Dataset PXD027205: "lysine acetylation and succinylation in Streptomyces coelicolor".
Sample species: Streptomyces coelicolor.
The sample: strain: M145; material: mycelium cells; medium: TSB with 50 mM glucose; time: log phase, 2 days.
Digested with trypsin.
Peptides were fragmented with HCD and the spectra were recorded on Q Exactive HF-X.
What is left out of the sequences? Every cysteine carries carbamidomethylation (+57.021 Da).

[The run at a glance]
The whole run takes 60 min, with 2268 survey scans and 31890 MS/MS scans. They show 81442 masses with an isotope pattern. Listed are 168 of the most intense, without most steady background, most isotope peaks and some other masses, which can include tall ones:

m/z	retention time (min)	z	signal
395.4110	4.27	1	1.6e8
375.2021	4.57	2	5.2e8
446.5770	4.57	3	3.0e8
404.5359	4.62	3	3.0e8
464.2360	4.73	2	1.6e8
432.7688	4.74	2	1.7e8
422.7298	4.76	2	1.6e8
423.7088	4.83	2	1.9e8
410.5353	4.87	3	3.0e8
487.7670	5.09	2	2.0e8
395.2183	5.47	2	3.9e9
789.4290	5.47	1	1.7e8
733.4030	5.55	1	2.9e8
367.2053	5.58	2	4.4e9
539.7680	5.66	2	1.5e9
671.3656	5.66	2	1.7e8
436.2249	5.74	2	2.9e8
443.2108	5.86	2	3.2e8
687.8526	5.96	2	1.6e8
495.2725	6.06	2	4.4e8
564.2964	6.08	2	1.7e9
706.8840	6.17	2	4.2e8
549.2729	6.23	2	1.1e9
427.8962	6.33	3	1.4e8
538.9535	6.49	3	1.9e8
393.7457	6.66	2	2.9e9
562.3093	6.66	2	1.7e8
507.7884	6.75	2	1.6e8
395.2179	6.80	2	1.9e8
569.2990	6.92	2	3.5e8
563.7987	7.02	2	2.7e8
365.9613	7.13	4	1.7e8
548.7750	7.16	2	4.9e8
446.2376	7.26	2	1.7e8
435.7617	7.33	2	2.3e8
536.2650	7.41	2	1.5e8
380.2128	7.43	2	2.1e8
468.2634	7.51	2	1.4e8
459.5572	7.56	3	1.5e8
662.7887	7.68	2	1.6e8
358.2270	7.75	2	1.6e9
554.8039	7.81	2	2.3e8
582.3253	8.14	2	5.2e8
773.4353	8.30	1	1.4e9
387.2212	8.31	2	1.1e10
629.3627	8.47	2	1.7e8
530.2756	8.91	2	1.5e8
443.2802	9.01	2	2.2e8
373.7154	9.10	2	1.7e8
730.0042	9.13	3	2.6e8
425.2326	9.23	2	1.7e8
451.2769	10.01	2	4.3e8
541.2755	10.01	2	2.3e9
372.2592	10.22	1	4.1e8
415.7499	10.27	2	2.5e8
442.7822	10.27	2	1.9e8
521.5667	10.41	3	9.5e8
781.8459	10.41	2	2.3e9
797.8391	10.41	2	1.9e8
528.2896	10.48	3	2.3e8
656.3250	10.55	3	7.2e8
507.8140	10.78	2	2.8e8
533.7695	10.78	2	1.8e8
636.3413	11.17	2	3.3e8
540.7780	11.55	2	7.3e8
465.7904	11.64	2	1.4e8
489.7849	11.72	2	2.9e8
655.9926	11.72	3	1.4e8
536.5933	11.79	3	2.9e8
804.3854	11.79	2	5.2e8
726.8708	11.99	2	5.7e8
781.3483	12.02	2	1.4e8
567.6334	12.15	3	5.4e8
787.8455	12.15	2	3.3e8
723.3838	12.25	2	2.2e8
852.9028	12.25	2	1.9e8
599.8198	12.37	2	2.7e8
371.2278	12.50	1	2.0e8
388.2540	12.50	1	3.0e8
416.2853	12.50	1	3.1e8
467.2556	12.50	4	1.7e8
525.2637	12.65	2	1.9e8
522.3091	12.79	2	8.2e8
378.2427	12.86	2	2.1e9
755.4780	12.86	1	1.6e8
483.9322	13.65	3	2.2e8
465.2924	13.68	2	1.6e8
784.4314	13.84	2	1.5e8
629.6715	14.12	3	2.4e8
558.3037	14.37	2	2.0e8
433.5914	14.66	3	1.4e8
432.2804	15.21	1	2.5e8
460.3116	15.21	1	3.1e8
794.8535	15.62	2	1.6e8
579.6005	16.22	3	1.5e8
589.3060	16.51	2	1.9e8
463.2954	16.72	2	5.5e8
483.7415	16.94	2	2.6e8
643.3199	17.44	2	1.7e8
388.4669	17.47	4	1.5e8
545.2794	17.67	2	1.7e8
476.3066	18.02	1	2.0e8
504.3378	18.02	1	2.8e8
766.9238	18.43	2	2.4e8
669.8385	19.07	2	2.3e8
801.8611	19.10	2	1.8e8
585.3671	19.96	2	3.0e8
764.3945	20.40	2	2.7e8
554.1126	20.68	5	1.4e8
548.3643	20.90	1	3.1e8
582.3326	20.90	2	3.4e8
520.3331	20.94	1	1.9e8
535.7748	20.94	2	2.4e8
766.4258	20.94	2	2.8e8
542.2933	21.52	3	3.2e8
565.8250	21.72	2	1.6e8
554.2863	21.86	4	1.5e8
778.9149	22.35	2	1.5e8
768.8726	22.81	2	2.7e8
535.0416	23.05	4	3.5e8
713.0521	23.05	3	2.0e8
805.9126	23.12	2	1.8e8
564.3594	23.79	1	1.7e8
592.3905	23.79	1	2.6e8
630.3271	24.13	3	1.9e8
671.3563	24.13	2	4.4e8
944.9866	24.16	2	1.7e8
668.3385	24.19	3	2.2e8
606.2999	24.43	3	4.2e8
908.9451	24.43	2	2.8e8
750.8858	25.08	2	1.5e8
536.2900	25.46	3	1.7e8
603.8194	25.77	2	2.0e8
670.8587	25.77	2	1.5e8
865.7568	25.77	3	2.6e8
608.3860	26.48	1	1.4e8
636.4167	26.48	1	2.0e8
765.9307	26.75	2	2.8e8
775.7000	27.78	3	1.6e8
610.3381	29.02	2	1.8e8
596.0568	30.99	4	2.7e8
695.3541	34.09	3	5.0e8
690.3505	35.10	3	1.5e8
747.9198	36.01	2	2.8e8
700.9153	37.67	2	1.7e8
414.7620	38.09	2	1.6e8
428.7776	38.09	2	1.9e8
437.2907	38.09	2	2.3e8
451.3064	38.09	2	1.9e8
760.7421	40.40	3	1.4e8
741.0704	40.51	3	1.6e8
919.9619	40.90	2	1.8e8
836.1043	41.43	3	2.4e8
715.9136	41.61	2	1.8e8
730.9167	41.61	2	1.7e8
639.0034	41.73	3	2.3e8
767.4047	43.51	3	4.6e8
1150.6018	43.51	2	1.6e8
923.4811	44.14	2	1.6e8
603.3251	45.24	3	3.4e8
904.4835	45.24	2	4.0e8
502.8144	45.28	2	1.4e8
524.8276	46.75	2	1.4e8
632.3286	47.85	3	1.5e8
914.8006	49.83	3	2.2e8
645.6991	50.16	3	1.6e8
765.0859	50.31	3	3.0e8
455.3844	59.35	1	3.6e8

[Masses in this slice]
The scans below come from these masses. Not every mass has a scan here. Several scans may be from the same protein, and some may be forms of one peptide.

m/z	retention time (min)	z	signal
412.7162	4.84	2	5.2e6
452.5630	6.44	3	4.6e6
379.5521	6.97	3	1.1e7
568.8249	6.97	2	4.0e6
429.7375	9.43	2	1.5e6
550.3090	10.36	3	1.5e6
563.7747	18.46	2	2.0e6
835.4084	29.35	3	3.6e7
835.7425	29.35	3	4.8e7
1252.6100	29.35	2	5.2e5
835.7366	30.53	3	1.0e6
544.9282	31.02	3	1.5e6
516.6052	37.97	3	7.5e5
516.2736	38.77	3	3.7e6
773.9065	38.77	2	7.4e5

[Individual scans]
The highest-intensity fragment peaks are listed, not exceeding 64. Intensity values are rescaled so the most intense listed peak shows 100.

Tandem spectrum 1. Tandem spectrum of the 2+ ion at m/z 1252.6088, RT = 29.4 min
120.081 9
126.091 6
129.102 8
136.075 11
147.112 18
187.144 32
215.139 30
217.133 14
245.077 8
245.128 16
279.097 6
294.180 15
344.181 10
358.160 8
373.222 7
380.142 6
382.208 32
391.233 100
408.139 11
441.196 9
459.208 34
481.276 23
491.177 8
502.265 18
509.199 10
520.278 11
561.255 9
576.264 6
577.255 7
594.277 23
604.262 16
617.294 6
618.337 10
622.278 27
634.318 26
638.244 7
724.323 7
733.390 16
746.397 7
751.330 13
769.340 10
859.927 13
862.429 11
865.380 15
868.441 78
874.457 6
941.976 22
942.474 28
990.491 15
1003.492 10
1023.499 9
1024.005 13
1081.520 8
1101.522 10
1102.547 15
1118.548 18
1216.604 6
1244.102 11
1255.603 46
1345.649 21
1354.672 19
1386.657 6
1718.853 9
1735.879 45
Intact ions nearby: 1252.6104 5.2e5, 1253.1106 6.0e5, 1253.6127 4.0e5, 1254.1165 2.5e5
Fragment ions: y(1) +K 147.112; y(2) +F 294.180; y(3) +P 391.233; y(4) +E 520.278; y(5) +N 634.318; y(6) +V 733.390; y(7) +E 862.429; y(8) +Q 990.491; y(9) +Q 1118.548; y(10) +H 1255.603; y(11) +V 1354.672; y(14) +PNK(ac) 1735.879; y(14)^2 868.441; y(15)^2 +F 941.976; y(16)^2 +Y 1023.499; b(2) +TL 215.139; b(3) +E 344.181; b(4) +D 459.208; b(6) +YF 769.340; b(11) 1386.657; y(1)-H2O 129.102; y(3)-H2O 373.222; y(4)-H2O 502.265; y(5)-NH3 617.294; y(9)-NH3 1101.522; y(14)-NH3 1718.853; y(14)-NH3^2 859.927; b(4)-H2O 441.196; b(5)-H2O 604.262; b(6)-H2O 751.330; a(2) 187.144; prec-NH3^2 1244.102; internal-FP-CO 217.133; internal-ED 245.077; internal-FP 245.128; internal-DY 279.097; internal-LED 358.160; internal-PNK(ac) 382.208; internal-EDY 408.139; internal-PNK(ac)V 481.276; internal-PNK(ac)VH 618.337; internal-PNK(ac)VHQ 746.397; imm. F 120.081; imm. K(ac)-NH3 126.091; imm. Y 136.075; y(15)^2 M+1 942.474; y(16)^2 M+1 1024.005
Best hit: TLEDYFPNK(ac)VHQQEVNEPFK [99%]
Source protein: Small ribosomal subunit protein uS9 (rpsI, Q53875)

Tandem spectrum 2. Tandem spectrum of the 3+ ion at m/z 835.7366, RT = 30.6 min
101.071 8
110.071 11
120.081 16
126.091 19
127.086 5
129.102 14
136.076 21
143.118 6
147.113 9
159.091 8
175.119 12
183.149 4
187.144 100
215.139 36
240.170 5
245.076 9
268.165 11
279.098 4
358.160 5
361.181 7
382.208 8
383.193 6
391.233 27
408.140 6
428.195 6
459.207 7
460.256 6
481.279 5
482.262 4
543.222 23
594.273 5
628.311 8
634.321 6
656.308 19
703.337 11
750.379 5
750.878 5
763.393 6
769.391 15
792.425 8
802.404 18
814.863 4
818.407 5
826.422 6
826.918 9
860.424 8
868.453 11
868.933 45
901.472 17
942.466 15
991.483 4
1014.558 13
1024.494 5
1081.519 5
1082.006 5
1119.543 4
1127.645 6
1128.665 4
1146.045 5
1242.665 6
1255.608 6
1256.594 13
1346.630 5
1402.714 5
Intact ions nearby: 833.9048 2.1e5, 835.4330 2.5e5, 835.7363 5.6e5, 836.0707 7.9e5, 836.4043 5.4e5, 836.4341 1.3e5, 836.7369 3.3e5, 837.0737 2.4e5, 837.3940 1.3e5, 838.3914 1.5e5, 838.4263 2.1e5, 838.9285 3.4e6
Relative to scan 1, the neutral mass is about 0.98 Da heavier. The peaks in common include that scan's b(2), b(4), y(1), y(3), y(5) and y(10). Moved by the same mass, divided by the ion's charge: that scan's y(14)^2 to 868.933, y(15)^2 to 942.466.
Fragment ions: y(1) +K 147.113; y(3) +PF 391.233; y(5) +NE 634.321; y(10) 1255.608; y(10)^2 628.311; y(12)^2 +K(carb)V 763.393; y(14)^2 +PN 868.933; y(15)^2 +F 942.466; y(17)^2 +DY 1081.519; y(18)^2 +E 1146.045; b(2) +TL 215.139; b(4) +ED 459.207; y(1)-H2O 129.102; y(14)-NH3^2 860.424; a(2) 187.144; internal-ED 245.076; internal-DY 279.098; internal-LED 358.160; internal-EDY 408.140; imm. Q 101.071; imm. H 110.071; imm. F 120.081; imm. Y 136.076
Best hit: TLEDYFPNK(carb)VHQQEVNEPFK [90%]
Source protein: Small ribosomal subunit protein uS9 (rpsI, Q53875)

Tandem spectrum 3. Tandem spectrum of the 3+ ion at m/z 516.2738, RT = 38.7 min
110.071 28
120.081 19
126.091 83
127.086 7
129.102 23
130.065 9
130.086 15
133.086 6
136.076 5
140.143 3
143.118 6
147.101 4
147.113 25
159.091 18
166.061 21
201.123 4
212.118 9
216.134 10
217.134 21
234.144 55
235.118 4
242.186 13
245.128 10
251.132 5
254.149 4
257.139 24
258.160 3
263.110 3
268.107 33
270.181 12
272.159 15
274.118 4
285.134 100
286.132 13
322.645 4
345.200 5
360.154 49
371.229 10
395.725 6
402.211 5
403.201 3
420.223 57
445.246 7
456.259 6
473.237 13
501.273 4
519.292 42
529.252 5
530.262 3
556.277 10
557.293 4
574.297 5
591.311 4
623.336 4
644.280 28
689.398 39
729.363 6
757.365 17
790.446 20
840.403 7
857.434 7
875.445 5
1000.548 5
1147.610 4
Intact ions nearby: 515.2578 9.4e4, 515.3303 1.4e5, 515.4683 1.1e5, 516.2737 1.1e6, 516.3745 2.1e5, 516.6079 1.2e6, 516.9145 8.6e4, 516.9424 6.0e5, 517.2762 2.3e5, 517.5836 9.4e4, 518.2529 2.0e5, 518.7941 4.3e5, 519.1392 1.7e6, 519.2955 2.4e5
Fragment ions: y(1) +K 147.113; y(2) +S 234.144; y(3) +W 420.223; y(4) +V 519.292; y(5) +K(ac) 689.398; y(5)^2 345.200; y(6) +T 790.446; y(6)^2 395.725; b(2) +FH 285.134; b(4) +PF 529.252; b(5) +D 644.280; b(5)^2 322.645; b(6) +L 757.365; y(1)-H2O 129.102; y(1)-NH3 130.086; y(2)-H2O 216.134; y(3)-H2O 402.211; y(3)-NH3 403.201; y(8)-H2O 1000.548; y(9)-H2O 1147.610; b(7)-H2O 840.403; a(2) 257.139; internal-PF-CO 217.134; internal-HP 235.118; internal-K(ac)V-CO 242.186; internal-PF 245.128; internal-TK(ac)-H2O 254.149; internal-K(ac)V 270.181; internal-TK(ac) 272.159; internal-WS 274.118; internal-PFD 360.154; internal-TK(ac)V 371.229; internal-K(ac)VW 456.259; internal-PFDL 473.237; imm. H 110.071; imm. F 120.081; imm. K(ac)-NH3 126.091; imm. K(ac) 143.118; imm. W 159.091
Best hit: FHPFDLTK(ac)VWSK [99%]
Source protein: Catalase (katA, Q9RJK9)

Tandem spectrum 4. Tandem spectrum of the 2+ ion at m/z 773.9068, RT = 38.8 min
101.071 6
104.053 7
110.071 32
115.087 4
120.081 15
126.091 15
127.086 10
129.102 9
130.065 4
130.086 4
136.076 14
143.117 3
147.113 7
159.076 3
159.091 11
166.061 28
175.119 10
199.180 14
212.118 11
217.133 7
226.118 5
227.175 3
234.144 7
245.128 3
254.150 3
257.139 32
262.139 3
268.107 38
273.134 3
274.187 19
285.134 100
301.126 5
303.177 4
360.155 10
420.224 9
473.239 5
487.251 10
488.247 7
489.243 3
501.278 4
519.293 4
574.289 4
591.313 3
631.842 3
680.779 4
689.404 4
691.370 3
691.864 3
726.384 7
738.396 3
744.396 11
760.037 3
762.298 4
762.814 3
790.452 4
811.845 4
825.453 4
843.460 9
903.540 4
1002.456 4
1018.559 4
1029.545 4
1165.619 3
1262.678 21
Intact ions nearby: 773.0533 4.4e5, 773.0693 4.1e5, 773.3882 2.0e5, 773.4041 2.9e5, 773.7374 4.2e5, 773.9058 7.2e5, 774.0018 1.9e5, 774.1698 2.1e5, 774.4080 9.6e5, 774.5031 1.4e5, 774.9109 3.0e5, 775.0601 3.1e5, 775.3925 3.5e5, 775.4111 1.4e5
The same neutral mass as scan 3, in a different charge state and at about the same time. Recurring here: scan 3's b(2), y(1), y(2), y(3), y(4), y(5) and y(6).
Fragment ions: y(1) +K 147.113; y(2) +S 234.144; y(3) +W 420.224; y(4) +V 519.293; y(5) +K(ac) 689.404; y(6) +T 790.452; y(7) +L 903.540; y(8) +D 1018.559; y(9) +F 1165.619; y(10) +P 1262.678; y(10)^2 631.842; b(2) +FH 285.134; y(1)-H2O 129.102; y(1)-NH3 130.086; y(4)-H2O 501.278; y(11)-H2O^2 691.370; y(11)-NH3^2 691.864; a(2) 257.139; internal-PF-CO 217.133; internal-PF 245.128; internal-PFD 360.155; internal-PFDL 473.239; internal-PFDLT 574.289; internal-PFDLTK(ac) 744.396; imm. H 110.071; imm. F 120.081; imm. K(ac)-NH3 126.091; imm. K(ac) 143.117; imm. W 159.091
Best hit: FHPFDLTK(ac)VWSK [99%]
Source protein: Catalase (katA, Q9RJK9)

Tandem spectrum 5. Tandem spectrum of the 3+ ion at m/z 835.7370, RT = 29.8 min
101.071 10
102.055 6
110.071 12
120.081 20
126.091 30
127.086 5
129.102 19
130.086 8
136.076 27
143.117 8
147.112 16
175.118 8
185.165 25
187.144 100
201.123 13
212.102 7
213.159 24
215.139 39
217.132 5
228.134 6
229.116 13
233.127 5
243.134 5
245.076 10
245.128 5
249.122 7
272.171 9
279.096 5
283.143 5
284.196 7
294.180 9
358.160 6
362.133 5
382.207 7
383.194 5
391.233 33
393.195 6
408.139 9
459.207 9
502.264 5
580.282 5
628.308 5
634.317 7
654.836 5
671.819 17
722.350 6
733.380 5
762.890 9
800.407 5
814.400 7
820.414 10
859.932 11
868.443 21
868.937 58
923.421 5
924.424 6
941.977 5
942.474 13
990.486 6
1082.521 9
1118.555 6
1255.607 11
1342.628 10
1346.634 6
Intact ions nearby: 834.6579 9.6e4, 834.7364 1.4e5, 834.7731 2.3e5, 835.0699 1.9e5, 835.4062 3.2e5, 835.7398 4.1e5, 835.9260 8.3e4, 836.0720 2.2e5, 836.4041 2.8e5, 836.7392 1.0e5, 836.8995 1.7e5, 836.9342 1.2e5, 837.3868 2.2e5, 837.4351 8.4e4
Same precursor as scan 2. Recurring here: scan 2's b(4), y(1), y(3), y(5), y(10), y(10)^2, y(14)^2 and y(15)^2.
Fragment ions: y(1) +K 147.112; y(2) +F 294.180; y(3) +P 391.233; y(5) +NE 634.317; y(6) +V 733.380; y(8) +QE 990.486; y(9) +Q 1118.555; y(10) +H 1255.607; y(10)^2 628.308; y(13)^2 +NK(carb)V 820.414; y(14)^2 +P 868.937; y(15)^2 +F 942.474; b(2) +TL 215.139; b(4) +ED 459.207; y(1)-H2O 129.102; y(1)-NH3 130.086; y(4)-H2O 502.264; y(14)-H2O^2 859.932; a(2) 187.144; internal-EV-CO 201.123; internal-PN 212.102; internal-FP-CO 217.132; internal-EV 229.116; internal-LE 243.134; internal-ED 245.076; internal-FP 245.128; internal-DY 279.096; internal-LED 358.160; internal-EDY 408.139; imm. Q 101.071; imm. E 102.055; imm. H 110.071; imm. F 120.081; imm. Y 136.076
Best hit: TLEDYFPNK(carb)VHQQEVNEPFK [90%]
Source protein: Small ribosomal subunit protein uS9 (rpsI, Q53875)

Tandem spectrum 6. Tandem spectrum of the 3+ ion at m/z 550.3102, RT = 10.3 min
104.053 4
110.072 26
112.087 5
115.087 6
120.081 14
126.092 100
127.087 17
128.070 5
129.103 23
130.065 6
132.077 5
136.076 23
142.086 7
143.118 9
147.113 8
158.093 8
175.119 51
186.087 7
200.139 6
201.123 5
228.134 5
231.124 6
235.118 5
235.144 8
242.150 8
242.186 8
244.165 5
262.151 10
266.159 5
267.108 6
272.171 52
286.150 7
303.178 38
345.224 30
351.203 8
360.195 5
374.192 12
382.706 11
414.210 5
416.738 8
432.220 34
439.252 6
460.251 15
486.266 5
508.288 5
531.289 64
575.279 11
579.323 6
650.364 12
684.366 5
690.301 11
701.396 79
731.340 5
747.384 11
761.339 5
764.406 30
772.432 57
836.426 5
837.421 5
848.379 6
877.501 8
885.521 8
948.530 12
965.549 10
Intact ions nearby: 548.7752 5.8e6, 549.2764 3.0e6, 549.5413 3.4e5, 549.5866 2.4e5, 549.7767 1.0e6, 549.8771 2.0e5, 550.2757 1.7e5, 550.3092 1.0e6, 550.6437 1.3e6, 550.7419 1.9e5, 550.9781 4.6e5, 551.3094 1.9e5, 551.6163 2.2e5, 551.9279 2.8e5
Fragment ions: y(1) +R 175.119; y(2) +Q 303.178; y(3) +E 432.220; y(4) +V 531.289; y(5) +K(ac) 701.396; y(5)^2 351.203; y(6) +A 772.432; y(7) +L 885.521; b(2) +KH 266.159; b(4) +EL 508.288; b(5) +A 579.323; b(6) +A 650.364; b(7) +N 764.406; b(7)^2 382.706; b(8) +L 877.501; b(8)^2 439.252; b(9) +A 948.530; y(1)-NH3 158.093; y(2)-NH3 286.150; y(3)-H2O 414.210; y(5)-NH3 684.366; b(7)-NH3 747.384; b(7)-NH3^2 374.192; internal-AN 186.087; internal-NL-CO 200.139; internal-NL 228.134; internal-AK(ac) 242.150; internal-HE 267.108; imm. H 110.072; imm. R-NH3 112.087; imm. K(ac)-NH3 126.092; imm. K(ac) 143.118
Best hit: KHELAANLAK(ac)VEQR [99%]
Source protein: Pyridoxal phosphate homeostasis protein (SCO2080, Q9S2X1)

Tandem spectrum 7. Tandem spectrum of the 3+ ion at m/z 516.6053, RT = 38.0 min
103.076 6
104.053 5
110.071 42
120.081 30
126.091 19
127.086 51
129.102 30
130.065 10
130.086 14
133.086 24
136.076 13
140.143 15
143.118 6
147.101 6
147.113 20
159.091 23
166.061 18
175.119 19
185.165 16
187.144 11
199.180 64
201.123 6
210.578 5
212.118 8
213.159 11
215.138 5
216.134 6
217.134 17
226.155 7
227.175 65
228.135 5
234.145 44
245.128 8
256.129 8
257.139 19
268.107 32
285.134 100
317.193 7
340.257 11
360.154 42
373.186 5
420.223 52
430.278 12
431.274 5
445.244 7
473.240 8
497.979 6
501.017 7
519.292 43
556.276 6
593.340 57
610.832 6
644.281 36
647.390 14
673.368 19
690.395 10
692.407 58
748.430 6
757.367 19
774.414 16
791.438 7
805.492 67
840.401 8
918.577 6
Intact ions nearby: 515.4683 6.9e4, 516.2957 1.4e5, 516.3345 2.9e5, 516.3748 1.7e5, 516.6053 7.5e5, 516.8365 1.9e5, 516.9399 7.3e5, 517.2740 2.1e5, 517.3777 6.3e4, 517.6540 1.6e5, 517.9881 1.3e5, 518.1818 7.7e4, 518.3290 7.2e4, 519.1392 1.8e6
Fragment ions: y(1) +K 147.113; y(2) +S 234.145; y(3) +W 420.223; y(4) +V 519.292; b(2) +FH 285.134; b(5) +PFD 644.281; b(6) +L 757.367; y(1)-H2O 129.102; y(1)-NH3 130.086; y(2)-H2O 216.134; b(4)-H2O^2 256.129; b(7)-H2O 840.401; a(2) 257.139; internal-PFD 360.154; internal-VWS 373.186; internal-PFDL 473.240; imm. H 110.071; imm. F 120.081; imm. K(ac)-NH3 126.091; imm. K(ac) 143.118; imm. W 159.091
Best hit: FHPFDLTK(ac)VWSK selected as M+1 [90%]
Source protein: Catalase (katA, Q9RJK9)

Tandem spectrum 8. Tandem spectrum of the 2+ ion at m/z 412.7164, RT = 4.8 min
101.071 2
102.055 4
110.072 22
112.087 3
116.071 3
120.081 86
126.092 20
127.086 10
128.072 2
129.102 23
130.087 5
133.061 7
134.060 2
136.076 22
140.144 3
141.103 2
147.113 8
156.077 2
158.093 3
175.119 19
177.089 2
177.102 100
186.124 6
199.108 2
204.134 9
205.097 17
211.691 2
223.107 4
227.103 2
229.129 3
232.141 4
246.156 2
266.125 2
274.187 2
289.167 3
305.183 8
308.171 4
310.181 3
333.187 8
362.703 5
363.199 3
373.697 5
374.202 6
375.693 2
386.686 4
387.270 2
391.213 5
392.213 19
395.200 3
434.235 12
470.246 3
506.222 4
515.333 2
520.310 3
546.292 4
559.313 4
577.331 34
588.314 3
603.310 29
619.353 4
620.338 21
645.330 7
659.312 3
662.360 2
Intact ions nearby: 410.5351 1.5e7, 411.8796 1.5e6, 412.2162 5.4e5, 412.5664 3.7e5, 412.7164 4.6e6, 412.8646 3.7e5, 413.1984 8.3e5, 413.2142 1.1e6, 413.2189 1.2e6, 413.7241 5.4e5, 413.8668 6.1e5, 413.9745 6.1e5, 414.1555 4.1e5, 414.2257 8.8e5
Fragment ions: no assignments
Best hit: no reliable match

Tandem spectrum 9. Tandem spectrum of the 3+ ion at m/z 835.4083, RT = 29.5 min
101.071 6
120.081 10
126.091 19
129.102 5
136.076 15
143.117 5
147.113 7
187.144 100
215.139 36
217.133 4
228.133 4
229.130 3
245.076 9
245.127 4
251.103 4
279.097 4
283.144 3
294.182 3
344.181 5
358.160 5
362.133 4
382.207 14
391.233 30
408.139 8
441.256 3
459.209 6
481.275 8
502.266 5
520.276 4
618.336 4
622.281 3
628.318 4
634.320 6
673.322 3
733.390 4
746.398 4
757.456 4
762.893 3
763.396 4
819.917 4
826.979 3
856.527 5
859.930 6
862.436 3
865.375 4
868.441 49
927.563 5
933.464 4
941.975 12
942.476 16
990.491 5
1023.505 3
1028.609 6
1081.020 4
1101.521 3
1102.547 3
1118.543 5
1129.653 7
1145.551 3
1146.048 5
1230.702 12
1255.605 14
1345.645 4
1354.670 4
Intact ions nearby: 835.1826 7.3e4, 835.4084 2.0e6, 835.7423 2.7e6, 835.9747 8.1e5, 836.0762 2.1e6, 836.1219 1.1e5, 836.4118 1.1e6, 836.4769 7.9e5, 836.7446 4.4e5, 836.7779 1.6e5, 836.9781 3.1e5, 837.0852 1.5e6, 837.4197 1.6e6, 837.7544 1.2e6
Same neutral mass as scan 1, at another charge and at about the same time. Shared peaks include scan 1's y(7), y(8), y(9), y(10), y(11), y(14)^2, y(15)^2 and y(16)^2.
Fragment ions: y(1) +K 147.113; y(2) +F 294.182; y(3) +P 391.233; y(4) +E 520.276; y(5) +N 634.320; y(6) +V 733.390; y(7) +E 862.436; y(8) +Q 990.491; y(9) +Q 1118.543; y(10) +H 1255.605; y(11) +V 1354.670; y(12)^2 +K(ac) 762.893; y(13)^2 +N 819.917; y(14)^2 +P 868.441; y(15)^2 +F 941.975; y(16)^2 +Y 1023.505; y(17)^2 +D 1081.020; y(18)^2 +E 1145.551; b(2) +TL 215.139; b(3) +E 344.181; b(4) +D 459.209; y(1)-H2O 129.102; y(4)-H2O 502.266; y(9)-NH3 1101.521; y(14)-NH3^2 859.930; y(15)-NH3^2 933.464; a(2) 187.144; internal-FP-CO 217.133; internal-ED 245.076; internal-FP 245.127; internal-DY-CO 251.103; internal-DY 279.097; internal-LED 358.160; internal-PNK(ac) 382.207; internal-EDY 408.139; internal-PNK(ac)V 481.275; internal-PNK(ac)VH 618.336; internal-PNK(ac)VHQ 746.398; imm. Q 101.071; imm. F 120.081; imm. K(ac)-NH3 126.091; imm. Y 136.076; imm. K(ac) 143.117; y(12)^2 M+1 763.396; y(15)^2 M+1 942.476; y(18)^2 M+1 1146.048
Best hit: TLEDYFPNK(ac)VHQQEVNEPFK [99%]
Source protein: Small ribosomal subunit protein uS9 (rpsI, Q53875)

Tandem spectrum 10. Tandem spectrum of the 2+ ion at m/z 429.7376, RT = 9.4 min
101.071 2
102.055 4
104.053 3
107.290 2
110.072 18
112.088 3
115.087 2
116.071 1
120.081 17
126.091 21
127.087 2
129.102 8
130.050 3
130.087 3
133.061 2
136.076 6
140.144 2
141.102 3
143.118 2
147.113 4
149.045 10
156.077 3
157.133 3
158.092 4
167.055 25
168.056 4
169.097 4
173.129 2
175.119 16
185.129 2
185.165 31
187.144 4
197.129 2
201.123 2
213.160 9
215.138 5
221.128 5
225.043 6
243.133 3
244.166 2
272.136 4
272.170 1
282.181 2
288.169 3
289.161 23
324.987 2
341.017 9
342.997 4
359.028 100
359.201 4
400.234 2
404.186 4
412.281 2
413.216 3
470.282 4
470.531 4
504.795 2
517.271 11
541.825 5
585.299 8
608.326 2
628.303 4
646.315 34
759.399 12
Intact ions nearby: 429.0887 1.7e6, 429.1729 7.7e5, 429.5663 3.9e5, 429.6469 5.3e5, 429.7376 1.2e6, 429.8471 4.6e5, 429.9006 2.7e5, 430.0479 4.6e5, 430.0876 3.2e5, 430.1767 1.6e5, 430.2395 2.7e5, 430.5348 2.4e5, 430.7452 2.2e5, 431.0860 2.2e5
Fragment ions: y(1) +R 175.119; y(2) +N 289.161; y(3) +D 404.186; y(4) +L 517.271; y(5) +E 646.315; y(6) +L 759.399; b(2) +VL 213.160; y(1)-NH3 158.092; y(2)-NH3 272.136; y(5)-H2O 628.303; a(2) 185.165; imm. E 102.055; imm. R-NH3 112.088
Best hit: VLELDNR [98%]
Source protein: Small ribosomal subunit protein uS9 (rpsI, Q53875)

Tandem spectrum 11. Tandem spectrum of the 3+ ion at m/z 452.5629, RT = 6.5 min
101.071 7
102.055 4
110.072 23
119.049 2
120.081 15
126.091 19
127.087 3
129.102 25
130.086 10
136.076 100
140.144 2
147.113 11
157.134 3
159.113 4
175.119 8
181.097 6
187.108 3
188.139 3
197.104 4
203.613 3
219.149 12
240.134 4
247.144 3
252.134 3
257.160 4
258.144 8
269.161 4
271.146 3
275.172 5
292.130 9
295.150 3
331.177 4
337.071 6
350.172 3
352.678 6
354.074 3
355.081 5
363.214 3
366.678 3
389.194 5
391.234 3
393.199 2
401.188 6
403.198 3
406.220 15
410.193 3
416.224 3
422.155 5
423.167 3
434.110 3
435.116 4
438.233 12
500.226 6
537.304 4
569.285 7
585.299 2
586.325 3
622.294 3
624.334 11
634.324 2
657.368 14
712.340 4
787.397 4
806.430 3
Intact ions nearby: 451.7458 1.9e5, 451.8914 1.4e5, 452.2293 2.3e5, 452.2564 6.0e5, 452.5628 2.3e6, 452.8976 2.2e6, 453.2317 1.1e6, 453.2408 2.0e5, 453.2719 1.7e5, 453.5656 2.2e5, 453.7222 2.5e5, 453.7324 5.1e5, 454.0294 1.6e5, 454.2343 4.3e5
Fragment ions: y(1) +K 147.113; y(3) +PF 391.234; y(5) +NE 634.324; b(5) 622.294; y(1)-H2O 129.102; y(1)-NH3 130.086; b(6)-NH3^2 352.678; imm. Q 101.071; imm. E 102.055; imm. H 110.072; imm. F 120.081
Best hit: VHQQEVNEPFK selected as M+1 [35%] or another sequence or form [65%]
Source protein: Small ribosomal subunit protein uS9 (rpsI, Q53875), if the peptide is right

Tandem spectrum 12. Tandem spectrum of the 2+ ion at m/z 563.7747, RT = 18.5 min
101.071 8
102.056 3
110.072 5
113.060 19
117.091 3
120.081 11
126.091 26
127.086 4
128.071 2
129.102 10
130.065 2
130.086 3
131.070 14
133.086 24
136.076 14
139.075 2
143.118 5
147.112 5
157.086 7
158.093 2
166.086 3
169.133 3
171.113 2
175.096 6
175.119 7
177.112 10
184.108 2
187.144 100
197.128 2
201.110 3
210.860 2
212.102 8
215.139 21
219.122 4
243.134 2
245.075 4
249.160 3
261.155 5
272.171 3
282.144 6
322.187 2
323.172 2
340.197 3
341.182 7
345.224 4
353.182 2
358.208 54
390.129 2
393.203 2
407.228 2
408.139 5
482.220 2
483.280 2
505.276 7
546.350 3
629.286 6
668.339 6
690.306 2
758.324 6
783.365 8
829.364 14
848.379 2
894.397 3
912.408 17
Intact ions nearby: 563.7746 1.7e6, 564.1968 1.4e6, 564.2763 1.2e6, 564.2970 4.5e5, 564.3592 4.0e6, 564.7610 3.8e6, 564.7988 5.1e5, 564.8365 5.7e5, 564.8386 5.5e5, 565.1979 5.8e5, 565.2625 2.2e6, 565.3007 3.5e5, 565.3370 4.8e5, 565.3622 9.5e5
Against scan 1, the neutral mass is about 1377.67 Da lighter. The peaks in common include that scan's b(2) and y(1). Shifted by that mass: scan 1's y(14) to 358.208 (y(3) here).
Fragment ions: y(1) +K 147.112; y(2) +N 261.155; y(3) +P 358.208; y(4) +F 505.276; y(5) +Y 668.339; y(6) +D 783.365; y(7) +E 912.408; b(2) +TL 215.139; y(1)-H2O 129.102; y(1)-NH3 130.086; y(3)-H2O 340.197; y(3)-NH3 341.182; y(7)-H2O 894.397; b(2)-H2O 197.128; b(7)-H2O 848.379; a(2) 187.144; internal-PN-CO 184.108; internal-PN 212.102; internal-LE 243.134; internal-ED 245.075; internal-EDY-H2O 390.129; internal-EDY 408.139; imm. E 102.056; imm. F 120.081; imm. Y 136.076
Best hit: TLEDYFPNK [99%]
Source protein: Small ribosomal subunit protein uS9 (rpsI, Q53875)

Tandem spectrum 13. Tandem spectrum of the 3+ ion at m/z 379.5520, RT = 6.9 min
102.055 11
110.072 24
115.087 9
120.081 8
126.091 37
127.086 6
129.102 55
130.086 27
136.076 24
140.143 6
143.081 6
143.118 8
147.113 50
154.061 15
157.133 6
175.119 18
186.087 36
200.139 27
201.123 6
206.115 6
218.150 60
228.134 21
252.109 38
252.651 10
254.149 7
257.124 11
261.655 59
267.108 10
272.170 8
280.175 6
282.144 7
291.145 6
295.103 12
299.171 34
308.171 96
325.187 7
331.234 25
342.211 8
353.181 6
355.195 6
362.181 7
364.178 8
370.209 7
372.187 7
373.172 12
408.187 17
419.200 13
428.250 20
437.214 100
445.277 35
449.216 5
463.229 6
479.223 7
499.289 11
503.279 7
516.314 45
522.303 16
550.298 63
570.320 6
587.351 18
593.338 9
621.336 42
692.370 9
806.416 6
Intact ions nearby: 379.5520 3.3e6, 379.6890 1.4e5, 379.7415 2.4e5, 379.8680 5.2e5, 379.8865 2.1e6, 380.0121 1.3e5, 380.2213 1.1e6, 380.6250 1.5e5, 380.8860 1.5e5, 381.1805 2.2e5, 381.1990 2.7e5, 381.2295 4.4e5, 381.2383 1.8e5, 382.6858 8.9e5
Fragment ions: y(1) +K 147.113; y(2) +A 218.150; y(3) +L 331.234; y(4) +N 445.277; y(5) +A 516.314; y(6) +A 587.351; b(2) +K(ac)H 308.171; b(3) +E 437.214; b(4) +L 550.298; b(5) +A 621.336; b(6) +A 692.370; b(7) +N 806.416; y(1)-H2O 129.102; y(1)-NH3 130.086; y(2)-H2O 200.139; y(2)-NH3 201.123; y(4)-NH3 428.250; y(5)-NH3 499.289; y(6)-NH3 570.320; y(7)-NH3^2 342.211; b(2)-NH3 291.145; b(3)-H2O 419.200; a(1) 143.118; a(2) 280.175; a(4) 522.303; a(5) 593.338; internal-AA-CO 115.087; internal-AA 143.081; internal-AN 186.087; internal-NL 228.134; internal-AAN 257.124; internal-HE 267.108; internal-ANL 299.171; internal-LAAN 370.209; imm. E 102.055; imm. H 110.072; imm. K(ac)-NH3 126.091
Best hit: K(ac)HELAANLAK [99%]
Source protein: Pyridoxal phosphate homeostasis protein (SCO2080, Q9S2X1)

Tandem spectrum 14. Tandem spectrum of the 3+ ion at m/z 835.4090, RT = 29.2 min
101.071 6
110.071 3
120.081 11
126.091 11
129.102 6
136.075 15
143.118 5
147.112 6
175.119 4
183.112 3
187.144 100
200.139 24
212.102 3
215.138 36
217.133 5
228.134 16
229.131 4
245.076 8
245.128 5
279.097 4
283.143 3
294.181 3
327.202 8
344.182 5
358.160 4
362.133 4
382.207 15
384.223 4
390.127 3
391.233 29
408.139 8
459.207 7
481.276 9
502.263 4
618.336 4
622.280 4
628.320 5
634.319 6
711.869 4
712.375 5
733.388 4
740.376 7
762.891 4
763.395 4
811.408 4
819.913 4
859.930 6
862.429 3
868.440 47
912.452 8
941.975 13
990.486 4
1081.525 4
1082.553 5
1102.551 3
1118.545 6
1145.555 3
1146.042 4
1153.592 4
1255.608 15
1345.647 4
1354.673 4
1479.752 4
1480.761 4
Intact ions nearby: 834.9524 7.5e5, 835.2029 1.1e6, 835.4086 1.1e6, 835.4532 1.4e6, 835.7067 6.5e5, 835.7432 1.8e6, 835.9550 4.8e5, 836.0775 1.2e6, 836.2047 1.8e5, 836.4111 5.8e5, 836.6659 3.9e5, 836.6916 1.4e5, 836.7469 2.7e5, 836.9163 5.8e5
The same precursor as scan 9 and at about the same time. The peaks in common include scan 9's y(8), y(9), y(10), y(11), y(12)^2, y(13)^2, y(14)^2 and y(15)^2.
Fragment ions: y(1) +K 147.112; y(2) +F 294.181; y(3) +P 391.233; y(5) +NE 634.319; y(6) +V 733.388; y(7) +E 862.429; y(8) +Q 990.486; y(9) +Q 1118.545; y(10) +H 1255.608; y(11) +V 1354.673; y(12)^2 +K(ac) 762.891; y(13)^2 +N 819.913; y(14)^2 +P 868.440; y(15)^2 +F 941.975; b(2) +TL 215.138; b(3) +E 344.182; b(4) +D 459.207; y(1)-H2O 129.102; y(4)-H2O 502.263; y(13)-NH3^2 811.408; y(14)-NH3^2 859.930; a(2) 187.144; internal-PN 212.102; internal-FP-CO 217.133; internal-ED 245.076; internal-FP 245.128; internal-DY 279.097; internal-LED 358.160; internal-PNK(ac) 382.207; internal-NK(ac)V 384.223; internal-EDY-H2O 390.127; internal-EDY 408.139; internal-PNK(ac)V 481.276; internal-PNK(ac)VH 618.336; imm. Q 101.071; imm. H 110.071; imm. F 120.081; imm. K(ac)-NH3 126.091; imm. Y 136.075; imm. K(ac) 143.118; y(12)^2 M+1 763.395
Best hit: TLEDYFPNK(ac)VHQQEVNEPFK [99%]
Source protein: Small ribosomal subunit protein uS9 (rpsI, Q53875)

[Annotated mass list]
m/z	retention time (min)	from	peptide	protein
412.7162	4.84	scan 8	unknown	-
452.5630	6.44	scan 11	VHQQEVNEPFK selected as M+1 (only a guess)	rpsI, if the peptide is right
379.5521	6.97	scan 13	K(ac)HELAANLAK	Pyridoxal phosphate homeostasis protein (Q9S2X1)
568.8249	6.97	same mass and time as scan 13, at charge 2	K(ac)HELAANLAK	Pyridoxal phosphate homeostasis protein (Q9S2X1)
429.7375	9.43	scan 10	VLELDNR	rpsI
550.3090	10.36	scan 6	KHELAANLAK(ac)VEQR	Pyridoxal phosphate homeostasis protein (Q9S2X1)
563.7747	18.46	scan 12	TLEDYFPNK	rpsI
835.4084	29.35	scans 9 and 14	TLEDYFPNK(ac)VHQQEVNEPFK	rpsI
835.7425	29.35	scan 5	TLEDYFPNK(carb)VHQQEVNEPFK	rpsI
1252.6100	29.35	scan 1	TLEDYFPNK(ac)VHQQEVNEPFK	rpsI
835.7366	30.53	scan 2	TLEDYFPNK(carb)VHQQEVNEPFK	rpsI
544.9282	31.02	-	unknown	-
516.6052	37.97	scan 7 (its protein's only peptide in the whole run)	FHPFDLTK(ac)VWSK selected as M+1	katA (rests on one peptide)
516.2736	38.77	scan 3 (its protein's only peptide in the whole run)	FHPFDLTK(ac)VWSK	katA (rests on one peptide)
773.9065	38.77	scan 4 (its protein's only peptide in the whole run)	FHPFDLTK(ac)VWSK	katA (rests on one peptide)

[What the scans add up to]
- Scans 1, 2, 5, 9, 10, 12 and 14: 3 peptides of Small ribosomal subunit protein uS9 (rpsI, Q53875). These scans cover residues 73-99 of its 170 residues. Scan 11 may belong here too.
- Scans 6 and 13: 2 peptides of Pyridoxal phosphate homeostasis protein (SCO2080, Q9S2X1). These scans cover residues 5-18 of its 239 residues.